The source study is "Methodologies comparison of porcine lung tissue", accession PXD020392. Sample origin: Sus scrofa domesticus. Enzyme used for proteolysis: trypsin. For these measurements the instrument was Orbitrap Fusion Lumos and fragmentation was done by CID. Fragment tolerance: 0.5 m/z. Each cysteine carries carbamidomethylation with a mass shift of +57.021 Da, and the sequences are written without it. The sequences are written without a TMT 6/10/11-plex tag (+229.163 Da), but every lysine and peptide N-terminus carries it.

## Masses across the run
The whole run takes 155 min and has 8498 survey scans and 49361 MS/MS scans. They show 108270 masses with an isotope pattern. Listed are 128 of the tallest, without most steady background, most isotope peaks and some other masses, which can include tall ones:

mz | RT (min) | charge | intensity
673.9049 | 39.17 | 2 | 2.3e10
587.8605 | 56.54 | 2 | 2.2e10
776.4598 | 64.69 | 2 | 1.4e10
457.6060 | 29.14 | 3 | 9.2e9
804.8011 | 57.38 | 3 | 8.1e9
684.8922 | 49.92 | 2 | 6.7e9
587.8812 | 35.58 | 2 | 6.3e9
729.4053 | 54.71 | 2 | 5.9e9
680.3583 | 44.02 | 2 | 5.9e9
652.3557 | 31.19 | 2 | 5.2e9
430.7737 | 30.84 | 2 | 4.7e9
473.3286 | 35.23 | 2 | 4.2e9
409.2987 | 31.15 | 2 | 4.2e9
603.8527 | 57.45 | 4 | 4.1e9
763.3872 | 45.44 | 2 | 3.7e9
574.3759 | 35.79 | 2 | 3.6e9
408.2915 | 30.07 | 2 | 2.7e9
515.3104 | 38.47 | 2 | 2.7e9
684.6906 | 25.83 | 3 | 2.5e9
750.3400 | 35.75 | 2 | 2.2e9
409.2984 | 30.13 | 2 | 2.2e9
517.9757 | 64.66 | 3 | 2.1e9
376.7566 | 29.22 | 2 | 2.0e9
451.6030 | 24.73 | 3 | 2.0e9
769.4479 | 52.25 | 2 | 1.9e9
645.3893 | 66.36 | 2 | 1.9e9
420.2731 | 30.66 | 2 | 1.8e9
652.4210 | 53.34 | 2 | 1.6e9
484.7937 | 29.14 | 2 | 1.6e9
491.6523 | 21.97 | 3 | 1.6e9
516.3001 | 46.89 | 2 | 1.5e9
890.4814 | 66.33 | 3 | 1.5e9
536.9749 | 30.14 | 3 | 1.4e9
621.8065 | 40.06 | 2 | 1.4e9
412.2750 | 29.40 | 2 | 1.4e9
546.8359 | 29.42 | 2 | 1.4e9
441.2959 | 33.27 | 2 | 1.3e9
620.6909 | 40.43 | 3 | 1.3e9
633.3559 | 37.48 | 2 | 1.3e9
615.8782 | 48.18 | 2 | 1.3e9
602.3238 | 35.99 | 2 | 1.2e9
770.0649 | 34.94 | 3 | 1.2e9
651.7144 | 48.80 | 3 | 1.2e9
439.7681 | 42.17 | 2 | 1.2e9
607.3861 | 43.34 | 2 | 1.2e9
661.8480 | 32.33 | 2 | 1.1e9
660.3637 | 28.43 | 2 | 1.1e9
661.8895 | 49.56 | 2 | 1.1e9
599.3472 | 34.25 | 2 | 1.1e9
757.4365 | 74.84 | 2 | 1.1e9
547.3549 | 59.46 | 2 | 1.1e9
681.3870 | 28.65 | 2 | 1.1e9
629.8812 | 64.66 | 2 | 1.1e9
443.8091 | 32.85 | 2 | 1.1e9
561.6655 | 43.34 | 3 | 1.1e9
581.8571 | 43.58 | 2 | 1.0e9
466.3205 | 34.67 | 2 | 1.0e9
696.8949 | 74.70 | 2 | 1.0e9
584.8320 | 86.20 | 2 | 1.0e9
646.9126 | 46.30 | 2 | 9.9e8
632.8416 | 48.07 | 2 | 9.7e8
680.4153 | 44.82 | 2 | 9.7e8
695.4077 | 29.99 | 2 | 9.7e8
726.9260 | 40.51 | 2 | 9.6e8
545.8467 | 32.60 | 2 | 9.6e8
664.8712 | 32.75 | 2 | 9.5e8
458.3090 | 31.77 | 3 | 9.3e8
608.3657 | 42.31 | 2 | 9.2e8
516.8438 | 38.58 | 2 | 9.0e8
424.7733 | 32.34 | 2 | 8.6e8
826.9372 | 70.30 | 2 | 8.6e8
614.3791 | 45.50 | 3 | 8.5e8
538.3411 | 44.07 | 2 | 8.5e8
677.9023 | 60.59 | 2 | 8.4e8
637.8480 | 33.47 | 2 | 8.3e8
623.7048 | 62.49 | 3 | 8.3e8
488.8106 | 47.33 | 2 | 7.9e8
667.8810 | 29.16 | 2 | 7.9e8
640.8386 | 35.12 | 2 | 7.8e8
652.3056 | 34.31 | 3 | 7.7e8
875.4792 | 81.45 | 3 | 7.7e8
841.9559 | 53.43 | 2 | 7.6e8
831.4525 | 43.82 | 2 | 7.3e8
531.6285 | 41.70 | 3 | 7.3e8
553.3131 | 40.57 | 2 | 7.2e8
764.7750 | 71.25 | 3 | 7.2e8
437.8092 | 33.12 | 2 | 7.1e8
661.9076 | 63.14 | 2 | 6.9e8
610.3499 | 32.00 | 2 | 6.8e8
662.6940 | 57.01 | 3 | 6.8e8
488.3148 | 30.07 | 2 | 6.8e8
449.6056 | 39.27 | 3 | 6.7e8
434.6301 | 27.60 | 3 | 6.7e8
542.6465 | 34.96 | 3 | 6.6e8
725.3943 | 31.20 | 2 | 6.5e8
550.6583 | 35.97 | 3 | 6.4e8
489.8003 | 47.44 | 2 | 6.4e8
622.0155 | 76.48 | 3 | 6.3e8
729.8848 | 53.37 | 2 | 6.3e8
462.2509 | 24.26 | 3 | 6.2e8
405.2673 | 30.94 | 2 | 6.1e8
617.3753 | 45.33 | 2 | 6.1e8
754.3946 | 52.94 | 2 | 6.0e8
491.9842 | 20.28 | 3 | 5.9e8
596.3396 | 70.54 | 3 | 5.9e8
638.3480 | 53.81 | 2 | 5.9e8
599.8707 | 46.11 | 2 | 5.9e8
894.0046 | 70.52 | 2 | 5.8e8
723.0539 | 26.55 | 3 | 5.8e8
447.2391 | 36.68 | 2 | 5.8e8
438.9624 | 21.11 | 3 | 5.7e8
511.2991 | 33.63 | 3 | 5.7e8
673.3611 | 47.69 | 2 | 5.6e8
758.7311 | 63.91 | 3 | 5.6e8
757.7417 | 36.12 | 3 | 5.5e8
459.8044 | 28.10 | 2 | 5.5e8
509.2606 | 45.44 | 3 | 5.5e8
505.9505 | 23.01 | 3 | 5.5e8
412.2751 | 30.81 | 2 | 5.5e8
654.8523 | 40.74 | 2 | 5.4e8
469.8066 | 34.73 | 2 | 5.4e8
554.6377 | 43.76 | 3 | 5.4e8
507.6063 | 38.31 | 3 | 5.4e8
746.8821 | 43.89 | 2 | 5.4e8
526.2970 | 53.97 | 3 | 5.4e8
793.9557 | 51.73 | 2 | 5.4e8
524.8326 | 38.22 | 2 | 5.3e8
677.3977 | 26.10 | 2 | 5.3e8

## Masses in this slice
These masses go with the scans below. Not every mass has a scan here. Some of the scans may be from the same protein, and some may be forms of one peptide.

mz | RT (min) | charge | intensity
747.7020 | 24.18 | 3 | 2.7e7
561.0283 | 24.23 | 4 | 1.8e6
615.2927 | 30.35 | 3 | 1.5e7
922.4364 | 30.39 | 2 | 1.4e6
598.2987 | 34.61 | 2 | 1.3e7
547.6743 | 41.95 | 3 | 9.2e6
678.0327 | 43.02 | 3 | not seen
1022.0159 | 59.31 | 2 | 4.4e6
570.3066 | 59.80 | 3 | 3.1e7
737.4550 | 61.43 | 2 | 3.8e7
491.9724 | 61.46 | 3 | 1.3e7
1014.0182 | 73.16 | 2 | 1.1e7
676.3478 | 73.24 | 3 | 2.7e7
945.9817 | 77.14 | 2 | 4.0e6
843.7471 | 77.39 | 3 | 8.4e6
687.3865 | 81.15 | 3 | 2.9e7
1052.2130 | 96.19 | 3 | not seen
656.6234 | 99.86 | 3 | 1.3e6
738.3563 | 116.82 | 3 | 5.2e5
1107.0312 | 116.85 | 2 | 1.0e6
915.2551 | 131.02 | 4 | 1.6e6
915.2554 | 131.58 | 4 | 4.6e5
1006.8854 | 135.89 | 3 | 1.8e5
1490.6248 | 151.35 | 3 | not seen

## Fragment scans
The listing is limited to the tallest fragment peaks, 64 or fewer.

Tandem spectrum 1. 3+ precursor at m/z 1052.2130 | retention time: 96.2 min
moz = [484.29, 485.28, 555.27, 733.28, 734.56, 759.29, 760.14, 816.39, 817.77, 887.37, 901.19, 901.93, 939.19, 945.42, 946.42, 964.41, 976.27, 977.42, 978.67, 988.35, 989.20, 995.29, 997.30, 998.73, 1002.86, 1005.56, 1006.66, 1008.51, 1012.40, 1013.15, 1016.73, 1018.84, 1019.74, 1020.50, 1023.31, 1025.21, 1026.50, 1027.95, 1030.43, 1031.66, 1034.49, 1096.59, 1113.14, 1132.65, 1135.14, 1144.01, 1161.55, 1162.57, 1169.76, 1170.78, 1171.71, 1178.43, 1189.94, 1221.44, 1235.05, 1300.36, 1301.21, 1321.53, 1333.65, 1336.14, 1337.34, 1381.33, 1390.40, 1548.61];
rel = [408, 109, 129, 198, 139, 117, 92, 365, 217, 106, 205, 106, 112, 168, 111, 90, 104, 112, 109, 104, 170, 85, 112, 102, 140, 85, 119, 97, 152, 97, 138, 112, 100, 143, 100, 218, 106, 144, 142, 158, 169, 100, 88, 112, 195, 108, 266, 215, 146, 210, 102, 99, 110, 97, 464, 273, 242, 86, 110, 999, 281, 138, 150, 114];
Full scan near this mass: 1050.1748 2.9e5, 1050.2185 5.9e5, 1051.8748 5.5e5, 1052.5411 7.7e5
Marked peaks: 759.29 [y5+] | 816.39 [y6+] | 945.42 [y7+] | 946.42 [y7+ 13C] | 977.42 [b7+] | 997.30 [y18++] | 1026.50 [y8-H2O+] | 1030.43 [b8-H2O+] | 1161.55 [b9+] | 1162.57 [b9+ 13C] | 1169.76 [b21++] | 1333.65 [b11+]
Sequence: SADFVVEAIGDDVGTLGFSVEGPSQAK at M+1 0.35; else SADFVVEAIGDDVGTLGFSVEGPSQ(deam)AK 0.05
From: Filamin A, alpha (FLNA, A0A0B8RSX6), if the peptide is right

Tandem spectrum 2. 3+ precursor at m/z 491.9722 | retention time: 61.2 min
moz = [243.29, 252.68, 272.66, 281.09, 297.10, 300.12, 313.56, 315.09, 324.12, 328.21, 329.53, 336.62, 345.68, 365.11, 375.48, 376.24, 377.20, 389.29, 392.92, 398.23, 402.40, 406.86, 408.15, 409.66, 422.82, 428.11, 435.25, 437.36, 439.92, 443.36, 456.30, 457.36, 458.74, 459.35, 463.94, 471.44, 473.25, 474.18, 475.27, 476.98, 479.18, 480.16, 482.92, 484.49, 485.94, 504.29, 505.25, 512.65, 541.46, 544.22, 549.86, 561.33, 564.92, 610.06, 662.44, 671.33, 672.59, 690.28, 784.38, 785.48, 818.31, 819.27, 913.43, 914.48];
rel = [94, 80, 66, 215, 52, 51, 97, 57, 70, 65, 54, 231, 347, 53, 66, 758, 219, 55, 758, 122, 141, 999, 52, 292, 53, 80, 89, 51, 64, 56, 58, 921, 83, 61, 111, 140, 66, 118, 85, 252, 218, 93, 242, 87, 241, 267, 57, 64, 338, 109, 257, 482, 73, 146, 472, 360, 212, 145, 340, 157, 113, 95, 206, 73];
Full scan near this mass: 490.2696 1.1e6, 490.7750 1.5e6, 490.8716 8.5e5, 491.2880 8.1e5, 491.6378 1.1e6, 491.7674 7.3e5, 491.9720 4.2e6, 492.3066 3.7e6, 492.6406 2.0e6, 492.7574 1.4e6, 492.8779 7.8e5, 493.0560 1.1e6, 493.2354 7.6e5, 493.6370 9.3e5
Marked peaks: 252.68 [y2++] | 281.09 [y3++] | 315.09 [a1+] | 336.62 [b4++ or y4-H2O++] | 345.68 [y4++] | 376.24 [y1+] | 377.20 [y1+ 13C] | 392.92 [b5++] | 402.40 [y5++] | 457.36 [b6++] | 458.74 [y6++] | 504.29 [y2+] | 505.25 [y2+ 13C] | 544.22 [y3-NH3+] | 549.86 [b8++] | 561.33 [y3+] | 671.33 [b4+] | 690.28 [y4+] | 784.38 [b5+] | 785.48 [b5+ 13C] | 913.43 [b6+] | 914.48 [b6+ 13C]
Sequence: IQSLLEGQK 0.90

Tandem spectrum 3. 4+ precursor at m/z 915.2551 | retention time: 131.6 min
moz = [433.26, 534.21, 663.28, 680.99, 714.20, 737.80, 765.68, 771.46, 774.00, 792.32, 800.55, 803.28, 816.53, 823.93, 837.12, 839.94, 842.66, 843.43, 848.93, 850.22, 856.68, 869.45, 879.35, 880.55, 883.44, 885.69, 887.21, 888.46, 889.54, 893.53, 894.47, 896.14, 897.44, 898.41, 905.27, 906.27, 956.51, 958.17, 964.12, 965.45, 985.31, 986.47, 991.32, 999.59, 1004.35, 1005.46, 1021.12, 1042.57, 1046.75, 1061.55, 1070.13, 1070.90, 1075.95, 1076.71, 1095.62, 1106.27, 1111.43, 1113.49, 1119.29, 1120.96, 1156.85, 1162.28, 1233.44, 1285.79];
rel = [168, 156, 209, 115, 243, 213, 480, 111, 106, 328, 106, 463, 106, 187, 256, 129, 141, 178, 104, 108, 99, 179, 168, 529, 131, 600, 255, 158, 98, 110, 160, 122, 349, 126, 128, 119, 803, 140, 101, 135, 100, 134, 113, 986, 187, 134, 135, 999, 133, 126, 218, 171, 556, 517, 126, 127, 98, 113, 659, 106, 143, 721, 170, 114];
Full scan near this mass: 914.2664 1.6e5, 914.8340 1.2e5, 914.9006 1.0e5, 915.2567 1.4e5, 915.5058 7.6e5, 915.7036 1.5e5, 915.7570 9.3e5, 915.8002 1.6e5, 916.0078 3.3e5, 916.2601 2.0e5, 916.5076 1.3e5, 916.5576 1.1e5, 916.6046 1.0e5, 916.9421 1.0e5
Marked peaks: 433.26 [y3+] | 534.21 [y4+] | 663.28 [y5+] | 792.32 [y6+] | 823.93 [b14++] | 880.55 [b15++] | 885.69 [b24+++] | 905.27 [y7+] | 956.51 [b26+++] | 986.47 [y8-H2O+] | 999.59 [b27+++] | 1004.35 [y8+] | 1005.46 [y8+ 13C] | 1021.12 [b18++] | 1075.95 [b29+++] | 1106.27 [b20++] | 1119.29 [b30+++] | 1156.85 [b21++] | 1162.28 [b31+++ or y22++] | 1233.44 [y10+]
Sequence: RDELLAQHAAGALALPALVATLTQVIEETEER 0.98
From: Plectin isoform 1c (A0A480PS76)

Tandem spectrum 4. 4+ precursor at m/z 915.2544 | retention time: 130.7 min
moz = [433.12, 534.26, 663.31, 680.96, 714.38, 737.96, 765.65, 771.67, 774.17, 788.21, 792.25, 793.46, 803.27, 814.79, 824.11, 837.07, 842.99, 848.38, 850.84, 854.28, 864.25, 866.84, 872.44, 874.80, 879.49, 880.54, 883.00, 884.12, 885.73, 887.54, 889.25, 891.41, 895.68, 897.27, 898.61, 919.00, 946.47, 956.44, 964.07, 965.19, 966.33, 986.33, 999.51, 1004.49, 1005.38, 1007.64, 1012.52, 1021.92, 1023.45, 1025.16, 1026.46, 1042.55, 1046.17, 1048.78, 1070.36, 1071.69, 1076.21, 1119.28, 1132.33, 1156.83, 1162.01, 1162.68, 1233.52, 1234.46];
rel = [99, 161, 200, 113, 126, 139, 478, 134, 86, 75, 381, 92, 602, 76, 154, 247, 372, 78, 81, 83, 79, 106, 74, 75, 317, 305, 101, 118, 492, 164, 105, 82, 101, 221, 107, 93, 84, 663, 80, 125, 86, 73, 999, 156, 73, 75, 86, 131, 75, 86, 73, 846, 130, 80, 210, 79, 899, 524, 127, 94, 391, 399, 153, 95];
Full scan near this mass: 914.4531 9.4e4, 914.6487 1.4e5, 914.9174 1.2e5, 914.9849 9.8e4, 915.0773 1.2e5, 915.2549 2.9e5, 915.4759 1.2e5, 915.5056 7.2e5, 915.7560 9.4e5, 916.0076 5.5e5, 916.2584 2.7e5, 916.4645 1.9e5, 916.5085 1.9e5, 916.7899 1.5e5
Same precursor as scan 3. The peaks in common include scan 3's b29+++, b30+++, y3+, y4+, y5+, y6+, y8+ and y10+.
Marked peaks: 433.12 [y3+] | 534.26 [y4+] | 663.31 [y5+] | 714.38 [b19+++] | 792.25 [y6+] | 824.11 [b14++] | 842.99 [b23+++] | 885.73 [b24+++] | 956.44 [b26+++] | 999.51 [b27+++] | 1004.49 [y8+] | 1005.38 [y8+ 13C] | 1042.55 [y19++ or b28+++] | 1076.21 [b29+++] | 1119.28 [b30+++] | 1156.83 [b21++] | 1162.68 [y22++] | 1233.52 [y10+] | 1234.46 [y10+ 13C]
Sequence: RDELLAQHAAGALALPALVATLTQVIEETEER 0.98
From: Plectin isoform 1c (A0A480PS76)

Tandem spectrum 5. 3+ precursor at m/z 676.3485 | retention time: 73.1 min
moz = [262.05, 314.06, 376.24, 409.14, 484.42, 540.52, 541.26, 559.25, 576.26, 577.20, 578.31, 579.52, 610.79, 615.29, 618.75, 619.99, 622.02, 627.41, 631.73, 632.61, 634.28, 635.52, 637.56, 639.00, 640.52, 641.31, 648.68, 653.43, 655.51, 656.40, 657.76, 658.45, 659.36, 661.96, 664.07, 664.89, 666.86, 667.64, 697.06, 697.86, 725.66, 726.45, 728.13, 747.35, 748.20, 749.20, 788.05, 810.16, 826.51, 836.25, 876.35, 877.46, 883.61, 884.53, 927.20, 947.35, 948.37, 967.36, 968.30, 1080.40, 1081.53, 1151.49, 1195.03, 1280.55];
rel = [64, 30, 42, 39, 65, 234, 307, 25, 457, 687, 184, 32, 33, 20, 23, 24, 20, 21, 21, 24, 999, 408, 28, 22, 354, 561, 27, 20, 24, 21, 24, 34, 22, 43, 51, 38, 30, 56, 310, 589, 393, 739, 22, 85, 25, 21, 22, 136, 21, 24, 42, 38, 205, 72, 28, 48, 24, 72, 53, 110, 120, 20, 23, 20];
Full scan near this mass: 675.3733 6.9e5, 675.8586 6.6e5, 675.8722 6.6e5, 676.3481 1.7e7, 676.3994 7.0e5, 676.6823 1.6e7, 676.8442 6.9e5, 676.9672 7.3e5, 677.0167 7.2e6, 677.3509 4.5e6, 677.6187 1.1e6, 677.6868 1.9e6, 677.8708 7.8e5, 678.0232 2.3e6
Marked peaks: 262.05 [y2+] | 409.14 [y3+] | 541.26 [b8++] | 559.25 [y5-H2O+] | 576.26 [b9++] | 577.20 [y5+] | 578.31 [y5+ 13C] | 631.73 [b10-H2O++] | 634.28 [y6+] | 641.31 [b10++] | 697.06 [b11++] | 725.66 [b12++] | 747.35 [y7+] | 748.20 [y7+ 13C] | 810.16 [b14++] | 836.25 [b6+] | 876.35 [y8+] | 883.61 [b15++] | 947.35 [y9+] | 948.37 [y9+ 13C] | 967.36 [b7+] | 968.30 [b7+ 13C] | 1080.40 [b8+] | 1151.49 [b9+] | 1280.55 [b10+]
Sequence: STTTTDMIAELGPAFSR 0.99
From: ATP-dependent (S)-NAD(P)H-hydrate dehydratase (NAXD, A0A8D1IDM8)

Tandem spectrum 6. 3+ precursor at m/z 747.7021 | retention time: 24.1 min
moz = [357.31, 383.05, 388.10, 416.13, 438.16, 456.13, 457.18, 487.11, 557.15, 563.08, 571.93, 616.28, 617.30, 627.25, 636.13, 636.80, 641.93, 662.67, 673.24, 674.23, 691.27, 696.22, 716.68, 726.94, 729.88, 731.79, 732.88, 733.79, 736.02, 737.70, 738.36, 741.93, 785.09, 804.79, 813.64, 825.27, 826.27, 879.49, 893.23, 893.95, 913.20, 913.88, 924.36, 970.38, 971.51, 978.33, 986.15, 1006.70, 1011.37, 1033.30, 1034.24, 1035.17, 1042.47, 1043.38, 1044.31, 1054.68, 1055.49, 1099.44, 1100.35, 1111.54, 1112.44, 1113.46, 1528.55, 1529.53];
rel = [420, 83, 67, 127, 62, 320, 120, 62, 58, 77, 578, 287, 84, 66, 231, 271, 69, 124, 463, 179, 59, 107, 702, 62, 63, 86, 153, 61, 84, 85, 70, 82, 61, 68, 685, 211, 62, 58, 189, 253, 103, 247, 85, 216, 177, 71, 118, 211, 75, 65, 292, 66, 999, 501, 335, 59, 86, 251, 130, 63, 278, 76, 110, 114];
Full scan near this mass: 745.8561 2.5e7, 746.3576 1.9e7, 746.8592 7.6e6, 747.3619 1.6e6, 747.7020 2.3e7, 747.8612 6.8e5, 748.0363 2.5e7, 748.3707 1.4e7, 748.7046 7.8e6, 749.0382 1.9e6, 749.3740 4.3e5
Marked peaks: 357.31 [y6++] | 388.10 [a2+] | 416.13 [b2+] | 438.16 [y4-H2O+] | 456.13 [y4+] | 457.18 [y4+ 13C] | 487.11 [b3+] | 571.93 [y10++] | 616.28 [b4+] | 617.30 [b4+ 13C] | 627.25 [y11-H2O++] | 636.80 [y11++] | 641.93 [b11-H2O++] | 673.24 [b5+] | 674.23 [b5+ 13C] | 691.27 [b12-H2O++] | 696.22 [y6-NH3+] | 741.93 [precursor-H2O+++] | 785.09 [y14++] | 813.64 [y15++] | 825.27 [y7-NH3+] | 826.27 [y7-NH3+ 13C] | 893.23 [b15++] | 913.88 [y17++] | 924.36 [y8-NH3+] | 970.38 [b8+] | 1011.37 [y9-NH3+] | 1034.24 [b18++] | 1099.44 [b9+] | 1100.35 [b9+ 13C] | 1528.55 [b13+] | 1529.53 [b13+ 13C]
Sequence: GEAEGAPEENSVETRPSPR 0.99
From: Latent-transforming growth factor beta-binding protein 2 (LTBP2, A0A8D0YVI7)

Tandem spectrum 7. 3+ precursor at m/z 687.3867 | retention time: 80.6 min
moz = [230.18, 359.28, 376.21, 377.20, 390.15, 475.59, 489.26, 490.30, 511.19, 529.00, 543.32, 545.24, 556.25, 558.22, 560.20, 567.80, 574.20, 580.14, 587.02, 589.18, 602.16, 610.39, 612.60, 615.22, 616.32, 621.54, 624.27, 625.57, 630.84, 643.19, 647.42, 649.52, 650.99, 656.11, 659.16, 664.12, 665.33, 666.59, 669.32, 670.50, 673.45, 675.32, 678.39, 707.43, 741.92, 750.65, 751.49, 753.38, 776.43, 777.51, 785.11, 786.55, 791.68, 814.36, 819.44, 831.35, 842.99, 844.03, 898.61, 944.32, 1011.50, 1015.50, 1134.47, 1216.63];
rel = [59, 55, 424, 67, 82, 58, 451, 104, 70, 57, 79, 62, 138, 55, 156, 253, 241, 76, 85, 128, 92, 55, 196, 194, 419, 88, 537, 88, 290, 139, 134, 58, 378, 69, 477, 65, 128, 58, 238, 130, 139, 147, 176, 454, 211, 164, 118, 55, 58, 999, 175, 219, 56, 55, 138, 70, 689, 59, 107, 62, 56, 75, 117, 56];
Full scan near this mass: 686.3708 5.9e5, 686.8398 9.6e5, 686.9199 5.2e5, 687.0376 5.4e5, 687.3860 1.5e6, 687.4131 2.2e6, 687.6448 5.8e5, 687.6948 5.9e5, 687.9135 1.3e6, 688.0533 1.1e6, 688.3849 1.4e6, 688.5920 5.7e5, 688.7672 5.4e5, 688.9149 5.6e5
Marked peaks: 376.21 [y1+] | 377.20 [y1+ 13C] | 489.26 [y2+] | 490.30 [y2+ 13C] | 543.32 [y3-NH3+] | 560.20 [y3+] | 615.22 [b9++] | 647.42 [y4+] | 650.99 [b10++] | 707.43 [b11++] | 741.92 [b12-H2O++] | 750.65 [b12++] | 777.51 [b13-H2O++] | 786.55 [b13++] | 814.36 [y6-NH3+] | 842.99 [b14++] | 1011.50 [b7+]
Sequence: EYTGAPYFAAISALK 0.99
From: ATP-dependent (S)-NAD(P)H-hydrate dehydratase (NAXD, A0A8D1IDM8)

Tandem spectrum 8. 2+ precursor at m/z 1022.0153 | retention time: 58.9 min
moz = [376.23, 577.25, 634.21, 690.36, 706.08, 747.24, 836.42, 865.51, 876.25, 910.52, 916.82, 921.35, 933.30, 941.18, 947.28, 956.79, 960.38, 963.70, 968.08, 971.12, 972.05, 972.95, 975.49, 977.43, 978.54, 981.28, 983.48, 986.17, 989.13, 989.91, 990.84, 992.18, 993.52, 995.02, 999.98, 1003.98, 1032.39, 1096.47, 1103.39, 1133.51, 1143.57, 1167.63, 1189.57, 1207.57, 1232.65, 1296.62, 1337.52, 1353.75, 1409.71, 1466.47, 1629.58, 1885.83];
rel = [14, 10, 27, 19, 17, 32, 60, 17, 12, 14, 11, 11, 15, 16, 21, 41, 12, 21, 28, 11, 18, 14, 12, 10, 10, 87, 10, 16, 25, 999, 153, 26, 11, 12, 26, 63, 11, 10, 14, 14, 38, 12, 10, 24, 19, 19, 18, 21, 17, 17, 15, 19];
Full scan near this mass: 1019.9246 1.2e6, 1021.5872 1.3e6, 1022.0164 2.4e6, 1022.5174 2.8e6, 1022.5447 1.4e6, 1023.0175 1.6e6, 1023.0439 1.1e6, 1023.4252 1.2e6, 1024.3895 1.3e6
Compared with scan 5, the neutral mass is about 15.99 Da heavier. Shared peaks include scan 5's b6+, y6+, y7+ and y9+.
Marked peaks: 634.21 [y6+] | 747.24 [y7+] | 836.42 [b6+] | 947.28 [y9+] | 1207.57 [y11+]
Sequence: STTTTDM(ox)IAELGPAFSR 0.90
From: ATP-dependent (S)-NAD(P)H-hydrate dehydratase (NAXD, A0A8D1IDM8)

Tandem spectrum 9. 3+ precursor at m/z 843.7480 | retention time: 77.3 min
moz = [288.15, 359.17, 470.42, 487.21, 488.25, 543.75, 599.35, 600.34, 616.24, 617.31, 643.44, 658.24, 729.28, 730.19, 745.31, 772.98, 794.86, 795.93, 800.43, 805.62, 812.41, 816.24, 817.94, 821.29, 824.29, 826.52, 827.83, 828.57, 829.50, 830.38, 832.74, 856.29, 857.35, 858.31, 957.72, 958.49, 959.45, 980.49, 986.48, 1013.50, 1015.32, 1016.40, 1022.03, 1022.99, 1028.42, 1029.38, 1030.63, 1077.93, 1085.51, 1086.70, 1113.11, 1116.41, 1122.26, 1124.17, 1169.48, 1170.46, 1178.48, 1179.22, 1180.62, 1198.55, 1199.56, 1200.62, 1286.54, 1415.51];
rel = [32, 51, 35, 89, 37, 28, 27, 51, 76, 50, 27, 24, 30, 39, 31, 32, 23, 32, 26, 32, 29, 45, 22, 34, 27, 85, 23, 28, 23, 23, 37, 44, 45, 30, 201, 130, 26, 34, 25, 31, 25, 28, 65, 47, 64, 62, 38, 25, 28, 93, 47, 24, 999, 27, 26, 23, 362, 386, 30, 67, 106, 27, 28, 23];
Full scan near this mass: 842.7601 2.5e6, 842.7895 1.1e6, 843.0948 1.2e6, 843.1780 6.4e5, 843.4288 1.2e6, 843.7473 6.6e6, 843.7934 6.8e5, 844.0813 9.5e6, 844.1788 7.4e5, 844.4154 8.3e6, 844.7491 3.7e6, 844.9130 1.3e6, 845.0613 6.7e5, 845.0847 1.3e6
Marked peaks: 288.15 [y2+] | 359.17 [y3+] | 487.21 [y4+] | 488.25 [y4+ 13C] | 616.24 [y5+] | 643.44 [b10++] | 729.28 [y6+] | 856.29 [b5+] | 857.35 [y7+] | 858.31 [y7+ 13C] | 957.72 [b15++] | 986.48 [y8+] | 1022.03 [b16++] | 1028.42 [b7+] | 1085.51 [b8+] | 1178.48 [b19++] | 1198.55 [b9+]
Sequence: NYDAYTAGLSEEEQLEQALR 0.99
From: Rhomboid-related protein 4 (A0A8D0P0T4)

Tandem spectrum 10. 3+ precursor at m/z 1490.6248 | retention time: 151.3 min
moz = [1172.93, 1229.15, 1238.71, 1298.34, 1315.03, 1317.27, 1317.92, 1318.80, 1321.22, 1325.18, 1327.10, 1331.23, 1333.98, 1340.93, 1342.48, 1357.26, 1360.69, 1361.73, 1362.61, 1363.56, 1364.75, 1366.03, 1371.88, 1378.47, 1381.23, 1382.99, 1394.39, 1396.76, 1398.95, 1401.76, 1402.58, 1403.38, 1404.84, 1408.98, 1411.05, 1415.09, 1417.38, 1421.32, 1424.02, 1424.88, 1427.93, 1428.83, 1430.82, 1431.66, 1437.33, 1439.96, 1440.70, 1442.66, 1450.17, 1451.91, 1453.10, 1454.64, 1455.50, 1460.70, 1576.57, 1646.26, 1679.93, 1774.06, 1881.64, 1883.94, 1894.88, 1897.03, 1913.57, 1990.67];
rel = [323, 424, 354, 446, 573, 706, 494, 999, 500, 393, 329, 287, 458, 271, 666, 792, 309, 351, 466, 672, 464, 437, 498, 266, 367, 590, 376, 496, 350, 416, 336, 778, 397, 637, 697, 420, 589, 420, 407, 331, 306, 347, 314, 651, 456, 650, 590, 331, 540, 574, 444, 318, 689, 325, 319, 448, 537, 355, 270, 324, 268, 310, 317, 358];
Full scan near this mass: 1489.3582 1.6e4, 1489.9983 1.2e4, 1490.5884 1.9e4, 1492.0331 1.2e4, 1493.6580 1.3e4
Marked peaks: none made
Sequence: unidentified

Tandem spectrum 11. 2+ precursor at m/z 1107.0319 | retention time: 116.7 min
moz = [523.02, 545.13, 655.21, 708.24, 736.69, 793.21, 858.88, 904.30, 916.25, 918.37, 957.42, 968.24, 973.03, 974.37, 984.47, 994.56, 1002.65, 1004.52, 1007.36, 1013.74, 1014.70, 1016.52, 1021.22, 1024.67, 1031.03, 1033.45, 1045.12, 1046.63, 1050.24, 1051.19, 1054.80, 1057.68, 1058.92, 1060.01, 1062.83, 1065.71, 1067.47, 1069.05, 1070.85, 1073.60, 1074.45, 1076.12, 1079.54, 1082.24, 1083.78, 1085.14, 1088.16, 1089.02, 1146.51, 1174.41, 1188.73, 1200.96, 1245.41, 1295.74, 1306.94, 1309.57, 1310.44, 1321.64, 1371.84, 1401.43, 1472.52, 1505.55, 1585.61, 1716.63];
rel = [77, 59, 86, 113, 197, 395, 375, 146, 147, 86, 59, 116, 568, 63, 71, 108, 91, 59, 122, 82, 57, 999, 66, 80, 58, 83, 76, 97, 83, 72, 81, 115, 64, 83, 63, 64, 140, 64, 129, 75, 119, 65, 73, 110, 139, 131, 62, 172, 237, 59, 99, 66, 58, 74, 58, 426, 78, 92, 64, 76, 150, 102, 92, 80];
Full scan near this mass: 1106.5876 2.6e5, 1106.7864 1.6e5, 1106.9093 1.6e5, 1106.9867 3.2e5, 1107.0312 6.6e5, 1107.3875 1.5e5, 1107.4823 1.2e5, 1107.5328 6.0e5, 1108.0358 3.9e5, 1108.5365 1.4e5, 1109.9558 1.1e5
Marked peaks: 545.13 [b3+] | 708.24 [b4+] | 904.30 [y7+] | 918.37 [b6+] | 1033.45 [b7+] | 1067.47 [y8+] | 1146.51 [b8+] | 1309.57 [b9+] | 1310.44 [b9+ 13C] | 1472.52 [b10+] | 1505.55 [y12+] | 1585.61 [b11+] | 1716.63 [b12+]
Sequence: AEDYPIDLYYLMDLSY 0.99
From: Integrin beta-1 (ITGB1, Q9GLP0)

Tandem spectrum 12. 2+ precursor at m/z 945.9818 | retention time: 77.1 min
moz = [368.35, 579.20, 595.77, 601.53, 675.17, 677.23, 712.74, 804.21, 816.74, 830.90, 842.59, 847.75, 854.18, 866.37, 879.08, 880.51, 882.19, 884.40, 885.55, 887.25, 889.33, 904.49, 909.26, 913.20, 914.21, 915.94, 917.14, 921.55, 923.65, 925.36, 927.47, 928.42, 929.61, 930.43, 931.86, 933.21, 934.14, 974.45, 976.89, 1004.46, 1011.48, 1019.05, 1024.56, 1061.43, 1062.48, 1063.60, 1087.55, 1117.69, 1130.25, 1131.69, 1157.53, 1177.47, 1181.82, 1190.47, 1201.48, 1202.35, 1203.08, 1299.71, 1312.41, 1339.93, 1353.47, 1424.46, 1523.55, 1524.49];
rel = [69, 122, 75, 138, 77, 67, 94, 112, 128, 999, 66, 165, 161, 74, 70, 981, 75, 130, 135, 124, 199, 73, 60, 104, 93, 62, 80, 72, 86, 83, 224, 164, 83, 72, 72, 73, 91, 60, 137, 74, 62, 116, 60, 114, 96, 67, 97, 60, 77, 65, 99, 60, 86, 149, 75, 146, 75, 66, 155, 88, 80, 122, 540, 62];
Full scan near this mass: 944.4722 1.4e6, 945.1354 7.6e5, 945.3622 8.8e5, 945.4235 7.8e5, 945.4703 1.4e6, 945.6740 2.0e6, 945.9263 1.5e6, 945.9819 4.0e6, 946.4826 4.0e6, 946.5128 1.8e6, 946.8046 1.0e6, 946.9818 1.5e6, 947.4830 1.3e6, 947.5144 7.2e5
Marked peaks: 579.20 [b2+] | 804.21 [b4+] | 830.90 [b12++] | 880.51 [b13++] | 887.25 [y8+] | 933.21 [b5+] | 1004.46 [b6+] | 1061.43 [b7+] | 1062.48 [b7+ 13C] | 1087.55 [y10+] | 1190.47 [b8+] | 1312.41 [y12+] | 1353.47 [b9+] | 1424.46 [b10+] | 1523.55 [b11+] | 1524.49 [b11+ 13C]
Sequence: YWPQEAGEYAVHVL 0.99
From: Filamin A, alpha (FLNA, A0A0B8RSX6)

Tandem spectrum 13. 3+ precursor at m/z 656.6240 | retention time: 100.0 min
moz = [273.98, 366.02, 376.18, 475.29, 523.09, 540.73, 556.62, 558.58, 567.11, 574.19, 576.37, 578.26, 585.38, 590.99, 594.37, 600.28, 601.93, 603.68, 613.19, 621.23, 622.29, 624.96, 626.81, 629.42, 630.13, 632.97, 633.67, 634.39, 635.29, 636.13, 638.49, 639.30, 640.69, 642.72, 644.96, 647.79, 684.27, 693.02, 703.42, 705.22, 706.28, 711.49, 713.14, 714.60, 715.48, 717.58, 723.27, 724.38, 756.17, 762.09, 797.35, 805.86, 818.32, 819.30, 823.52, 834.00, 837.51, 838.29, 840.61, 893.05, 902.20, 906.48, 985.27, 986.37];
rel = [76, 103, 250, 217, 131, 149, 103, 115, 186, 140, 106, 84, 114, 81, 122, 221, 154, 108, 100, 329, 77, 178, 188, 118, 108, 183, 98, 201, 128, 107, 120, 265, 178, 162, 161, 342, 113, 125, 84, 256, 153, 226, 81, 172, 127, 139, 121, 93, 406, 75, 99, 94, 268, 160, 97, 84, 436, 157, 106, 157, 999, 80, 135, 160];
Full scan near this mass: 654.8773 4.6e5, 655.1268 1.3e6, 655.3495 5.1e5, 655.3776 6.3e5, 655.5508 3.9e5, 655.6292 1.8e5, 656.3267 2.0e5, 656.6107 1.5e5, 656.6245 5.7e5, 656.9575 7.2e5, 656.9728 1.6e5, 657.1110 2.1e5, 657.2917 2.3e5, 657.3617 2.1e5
Marked peaks: 540.73 [b7++] | 576.37 [b8++] | 633.67 [b9++] | 705.22 [b4+] | 706.28 [b4+ 13C] | 756.17 [b11++] | 818.32 [b5+] | 819.30 [b5+ 13C] | 837.51 [b12++] | 902.20 [b13++]
Sequence: FAWAIDM(ox)ADEDYEF 0.60
From: DNA topoisomerase I (TOP1, A0A0B8RT23), if the peptide is right

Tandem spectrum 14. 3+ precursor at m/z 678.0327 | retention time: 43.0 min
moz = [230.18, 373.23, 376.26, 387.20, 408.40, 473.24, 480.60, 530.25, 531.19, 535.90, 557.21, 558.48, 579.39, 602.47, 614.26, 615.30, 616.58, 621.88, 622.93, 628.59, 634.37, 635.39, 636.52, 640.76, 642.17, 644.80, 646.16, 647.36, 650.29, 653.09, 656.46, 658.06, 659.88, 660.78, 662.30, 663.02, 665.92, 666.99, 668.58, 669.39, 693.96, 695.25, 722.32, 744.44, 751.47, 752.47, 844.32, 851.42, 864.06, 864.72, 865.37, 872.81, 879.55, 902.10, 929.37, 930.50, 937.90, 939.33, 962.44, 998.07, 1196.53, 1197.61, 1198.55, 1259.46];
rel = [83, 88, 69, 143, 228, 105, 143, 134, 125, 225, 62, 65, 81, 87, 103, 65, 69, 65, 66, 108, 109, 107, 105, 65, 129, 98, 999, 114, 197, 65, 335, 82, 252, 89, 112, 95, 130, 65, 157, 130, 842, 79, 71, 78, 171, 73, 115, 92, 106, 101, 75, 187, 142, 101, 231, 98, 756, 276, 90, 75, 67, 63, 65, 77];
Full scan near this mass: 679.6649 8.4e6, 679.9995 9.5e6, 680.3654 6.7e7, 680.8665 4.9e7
Marked peaks: 387.20 [b3++] | 535.90 [b6++] | 579.39 [b7++] | 616.58 [a2+] | 646.16 [y6+] | 693.96 [b10++] | 695.25 [y14++] | 722.32 [b11++] | 744.44 [y7-NH3+] | 844.32 [b13++] | 864.06 [b14-H2O++] | 872.81 [b14++] | 929.37 [b15++] | 962.44 [y10+] | 1259.46 [y13+]
Sequence: GKEPAESGGDGPFGLR 0.99
From: T-box transcription factor 2 (TBX2, A0A4X1ST68)

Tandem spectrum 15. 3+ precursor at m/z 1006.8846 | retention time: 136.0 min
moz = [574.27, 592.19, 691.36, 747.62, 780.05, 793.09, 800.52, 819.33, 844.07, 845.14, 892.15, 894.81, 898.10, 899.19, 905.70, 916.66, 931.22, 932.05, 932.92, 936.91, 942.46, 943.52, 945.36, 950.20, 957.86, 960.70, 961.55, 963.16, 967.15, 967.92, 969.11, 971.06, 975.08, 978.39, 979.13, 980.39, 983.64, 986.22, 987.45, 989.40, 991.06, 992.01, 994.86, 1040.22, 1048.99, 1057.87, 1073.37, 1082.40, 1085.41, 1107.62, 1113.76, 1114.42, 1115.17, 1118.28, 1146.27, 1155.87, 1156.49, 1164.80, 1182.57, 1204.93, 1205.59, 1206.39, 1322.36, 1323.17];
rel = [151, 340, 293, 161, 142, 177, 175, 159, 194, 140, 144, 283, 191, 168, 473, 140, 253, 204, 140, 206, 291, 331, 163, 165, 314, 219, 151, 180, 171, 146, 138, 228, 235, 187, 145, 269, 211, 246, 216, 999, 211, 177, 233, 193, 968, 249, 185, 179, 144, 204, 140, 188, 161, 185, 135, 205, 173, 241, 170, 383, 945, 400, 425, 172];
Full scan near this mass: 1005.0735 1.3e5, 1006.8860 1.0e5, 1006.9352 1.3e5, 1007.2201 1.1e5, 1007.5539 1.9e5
Marked peaks: 574.27 [y3-H2O+] | 592.19 [y3+] | 691.36 [y4+ or b4+] | 819.33 [b6+] | 905.70 [y6+] | 957.86 [b17++] | 989.40 [b8+] | 1164.80 [y21++ or b21++] | 1322.36 [b24++]
Sequence: CTVTGAGIGPTIQIGEETVITVDTK 0.90
From: Filamin A, alpha (FLNA, A0A0B8RSX6)

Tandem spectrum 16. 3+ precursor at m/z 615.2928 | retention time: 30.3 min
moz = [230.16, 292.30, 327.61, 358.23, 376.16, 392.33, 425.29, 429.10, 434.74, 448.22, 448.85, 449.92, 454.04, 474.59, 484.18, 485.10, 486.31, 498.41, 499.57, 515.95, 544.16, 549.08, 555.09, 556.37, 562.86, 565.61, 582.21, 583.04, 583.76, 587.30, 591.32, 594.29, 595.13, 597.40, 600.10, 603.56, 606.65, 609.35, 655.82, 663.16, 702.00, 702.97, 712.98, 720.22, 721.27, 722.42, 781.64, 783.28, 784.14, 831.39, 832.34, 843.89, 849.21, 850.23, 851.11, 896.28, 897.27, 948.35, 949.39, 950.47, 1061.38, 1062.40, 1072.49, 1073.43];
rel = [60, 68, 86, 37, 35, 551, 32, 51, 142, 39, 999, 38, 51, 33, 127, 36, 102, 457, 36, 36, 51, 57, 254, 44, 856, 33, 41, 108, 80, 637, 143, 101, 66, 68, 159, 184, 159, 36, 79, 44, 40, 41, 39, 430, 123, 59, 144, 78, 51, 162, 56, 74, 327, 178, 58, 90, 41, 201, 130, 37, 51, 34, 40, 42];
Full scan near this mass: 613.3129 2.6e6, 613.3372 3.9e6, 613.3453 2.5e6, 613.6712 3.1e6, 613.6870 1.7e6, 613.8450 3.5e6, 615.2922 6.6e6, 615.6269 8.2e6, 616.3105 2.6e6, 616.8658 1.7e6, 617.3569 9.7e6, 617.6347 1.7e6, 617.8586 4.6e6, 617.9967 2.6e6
Marked peaks: 327.61 [b4++] | 392.33 [b5++] | 425.29 [y7++] | 448.85 [b6++] | 454.04 [b2+] | 474.59 [y8++] | 498.41 [b7++] | 555.09 [b13+++ or a3+] | 562.86 [b8++] | 583.04 [b3+] | 591.32 [b9++] | 655.82 [b10++] | 663.16 [y5+] | 712.98 [b11++] | 720.22 [y6+] | 721.27 [y6+ 13C] | 781.64 [b12++] | 783.28 [b5+] | 784.14 [b5+ 13C] | 849.21 [y7+] | 850.23 [y7+ 13C] | 896.28 [b6+] | 897.27 [b6+ 13C] | 948.35 [y8+] | 949.39 [y8+ 13C] | 1061.38 [y9+] | 1062.40 [y9+ 13C]
Sequence: SHEAEIVEGENHTY 0.99
From: Filamin A, alpha (FLNA, A0A0B8RSX6)

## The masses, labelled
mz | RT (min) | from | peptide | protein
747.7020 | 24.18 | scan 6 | GEAEGAPEENSVETRPSPR | LTBP2
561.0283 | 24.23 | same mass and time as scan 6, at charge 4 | GEAEGAPEENSVETRPSPR | LTBP2
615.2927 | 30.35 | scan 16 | SHEAEIVEGENHTY | FLNA
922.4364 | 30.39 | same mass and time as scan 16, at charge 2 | SHEAEIVEGENHTY | FLNA
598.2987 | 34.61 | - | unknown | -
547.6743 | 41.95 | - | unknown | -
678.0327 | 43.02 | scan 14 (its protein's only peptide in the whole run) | GKEPAESGGDGPFGLR | TBX2 (rests on one peptide)
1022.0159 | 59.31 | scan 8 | STTTTDM(ox)IAELGPAFSR | NAXD
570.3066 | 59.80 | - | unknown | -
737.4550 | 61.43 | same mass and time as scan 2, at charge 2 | IQSLLEGQK | -
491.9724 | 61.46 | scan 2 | IQSLLEGQK | -
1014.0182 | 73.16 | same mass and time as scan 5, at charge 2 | STTTTDMIAELGPAFSR | NAXD
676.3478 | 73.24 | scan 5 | STTTTDMIAELGPAFSR | NAXD
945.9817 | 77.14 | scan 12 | YWPQEAGEYAVHVL | FLNA
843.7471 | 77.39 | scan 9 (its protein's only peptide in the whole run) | NYDAYTAGLSEEEQLEQALR | Rhomboid-related protein 4 (A0A8D0P0T4) (rests on one peptide)
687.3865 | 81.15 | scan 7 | EYTGAPYFAAISALK | NAXD
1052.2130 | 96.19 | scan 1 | SADFVVEAIGDDVGTLGFSVEGPSQAK at M+1 (only a guess) | FLNA, if the peptide is right
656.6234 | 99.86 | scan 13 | FAWAIDM(ox)ADEDYEF (uncertain) | TOP1, if the peptide is right
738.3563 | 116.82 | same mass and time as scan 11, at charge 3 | AEDYPIDLYYLMDLSY | ITGB1
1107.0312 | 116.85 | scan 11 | AEDYPIDLYYLMDLSY | ITGB1
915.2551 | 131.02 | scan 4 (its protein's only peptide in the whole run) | RDELLAQHAAGALALPALVATLTQVIEETEER | Plectin isoform 1c (A0A480PS76) (rests on one peptide)
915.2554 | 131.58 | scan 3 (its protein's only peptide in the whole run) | RDELLAQHAAGALALPALVATLTQVIEETEER | Plectin isoform 1c (A0A480PS76) (rests on one peptide)
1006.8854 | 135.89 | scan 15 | CTVTGAGIGPTIQIGEETVITVDTK | FLNA
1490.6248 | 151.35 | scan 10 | unknown | -

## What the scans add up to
- Scans 5, 7 and 8: 2 peptides of ATP-dependent (S)-NAD(P)H-hydrate dehydratase (NAXD, A0A8D1IDM8). These scans cover residues 84-98 and 327-343 of its 347 residues.
- Scans 12, 15 and 16: 3 peptides of Filamin A, alpha (FLNA, A0A0B8RSX6). These scans cover residues 635-648, 1645-1669 and 2177-2190 of its 2639 residues. Scan 1 may belong here too.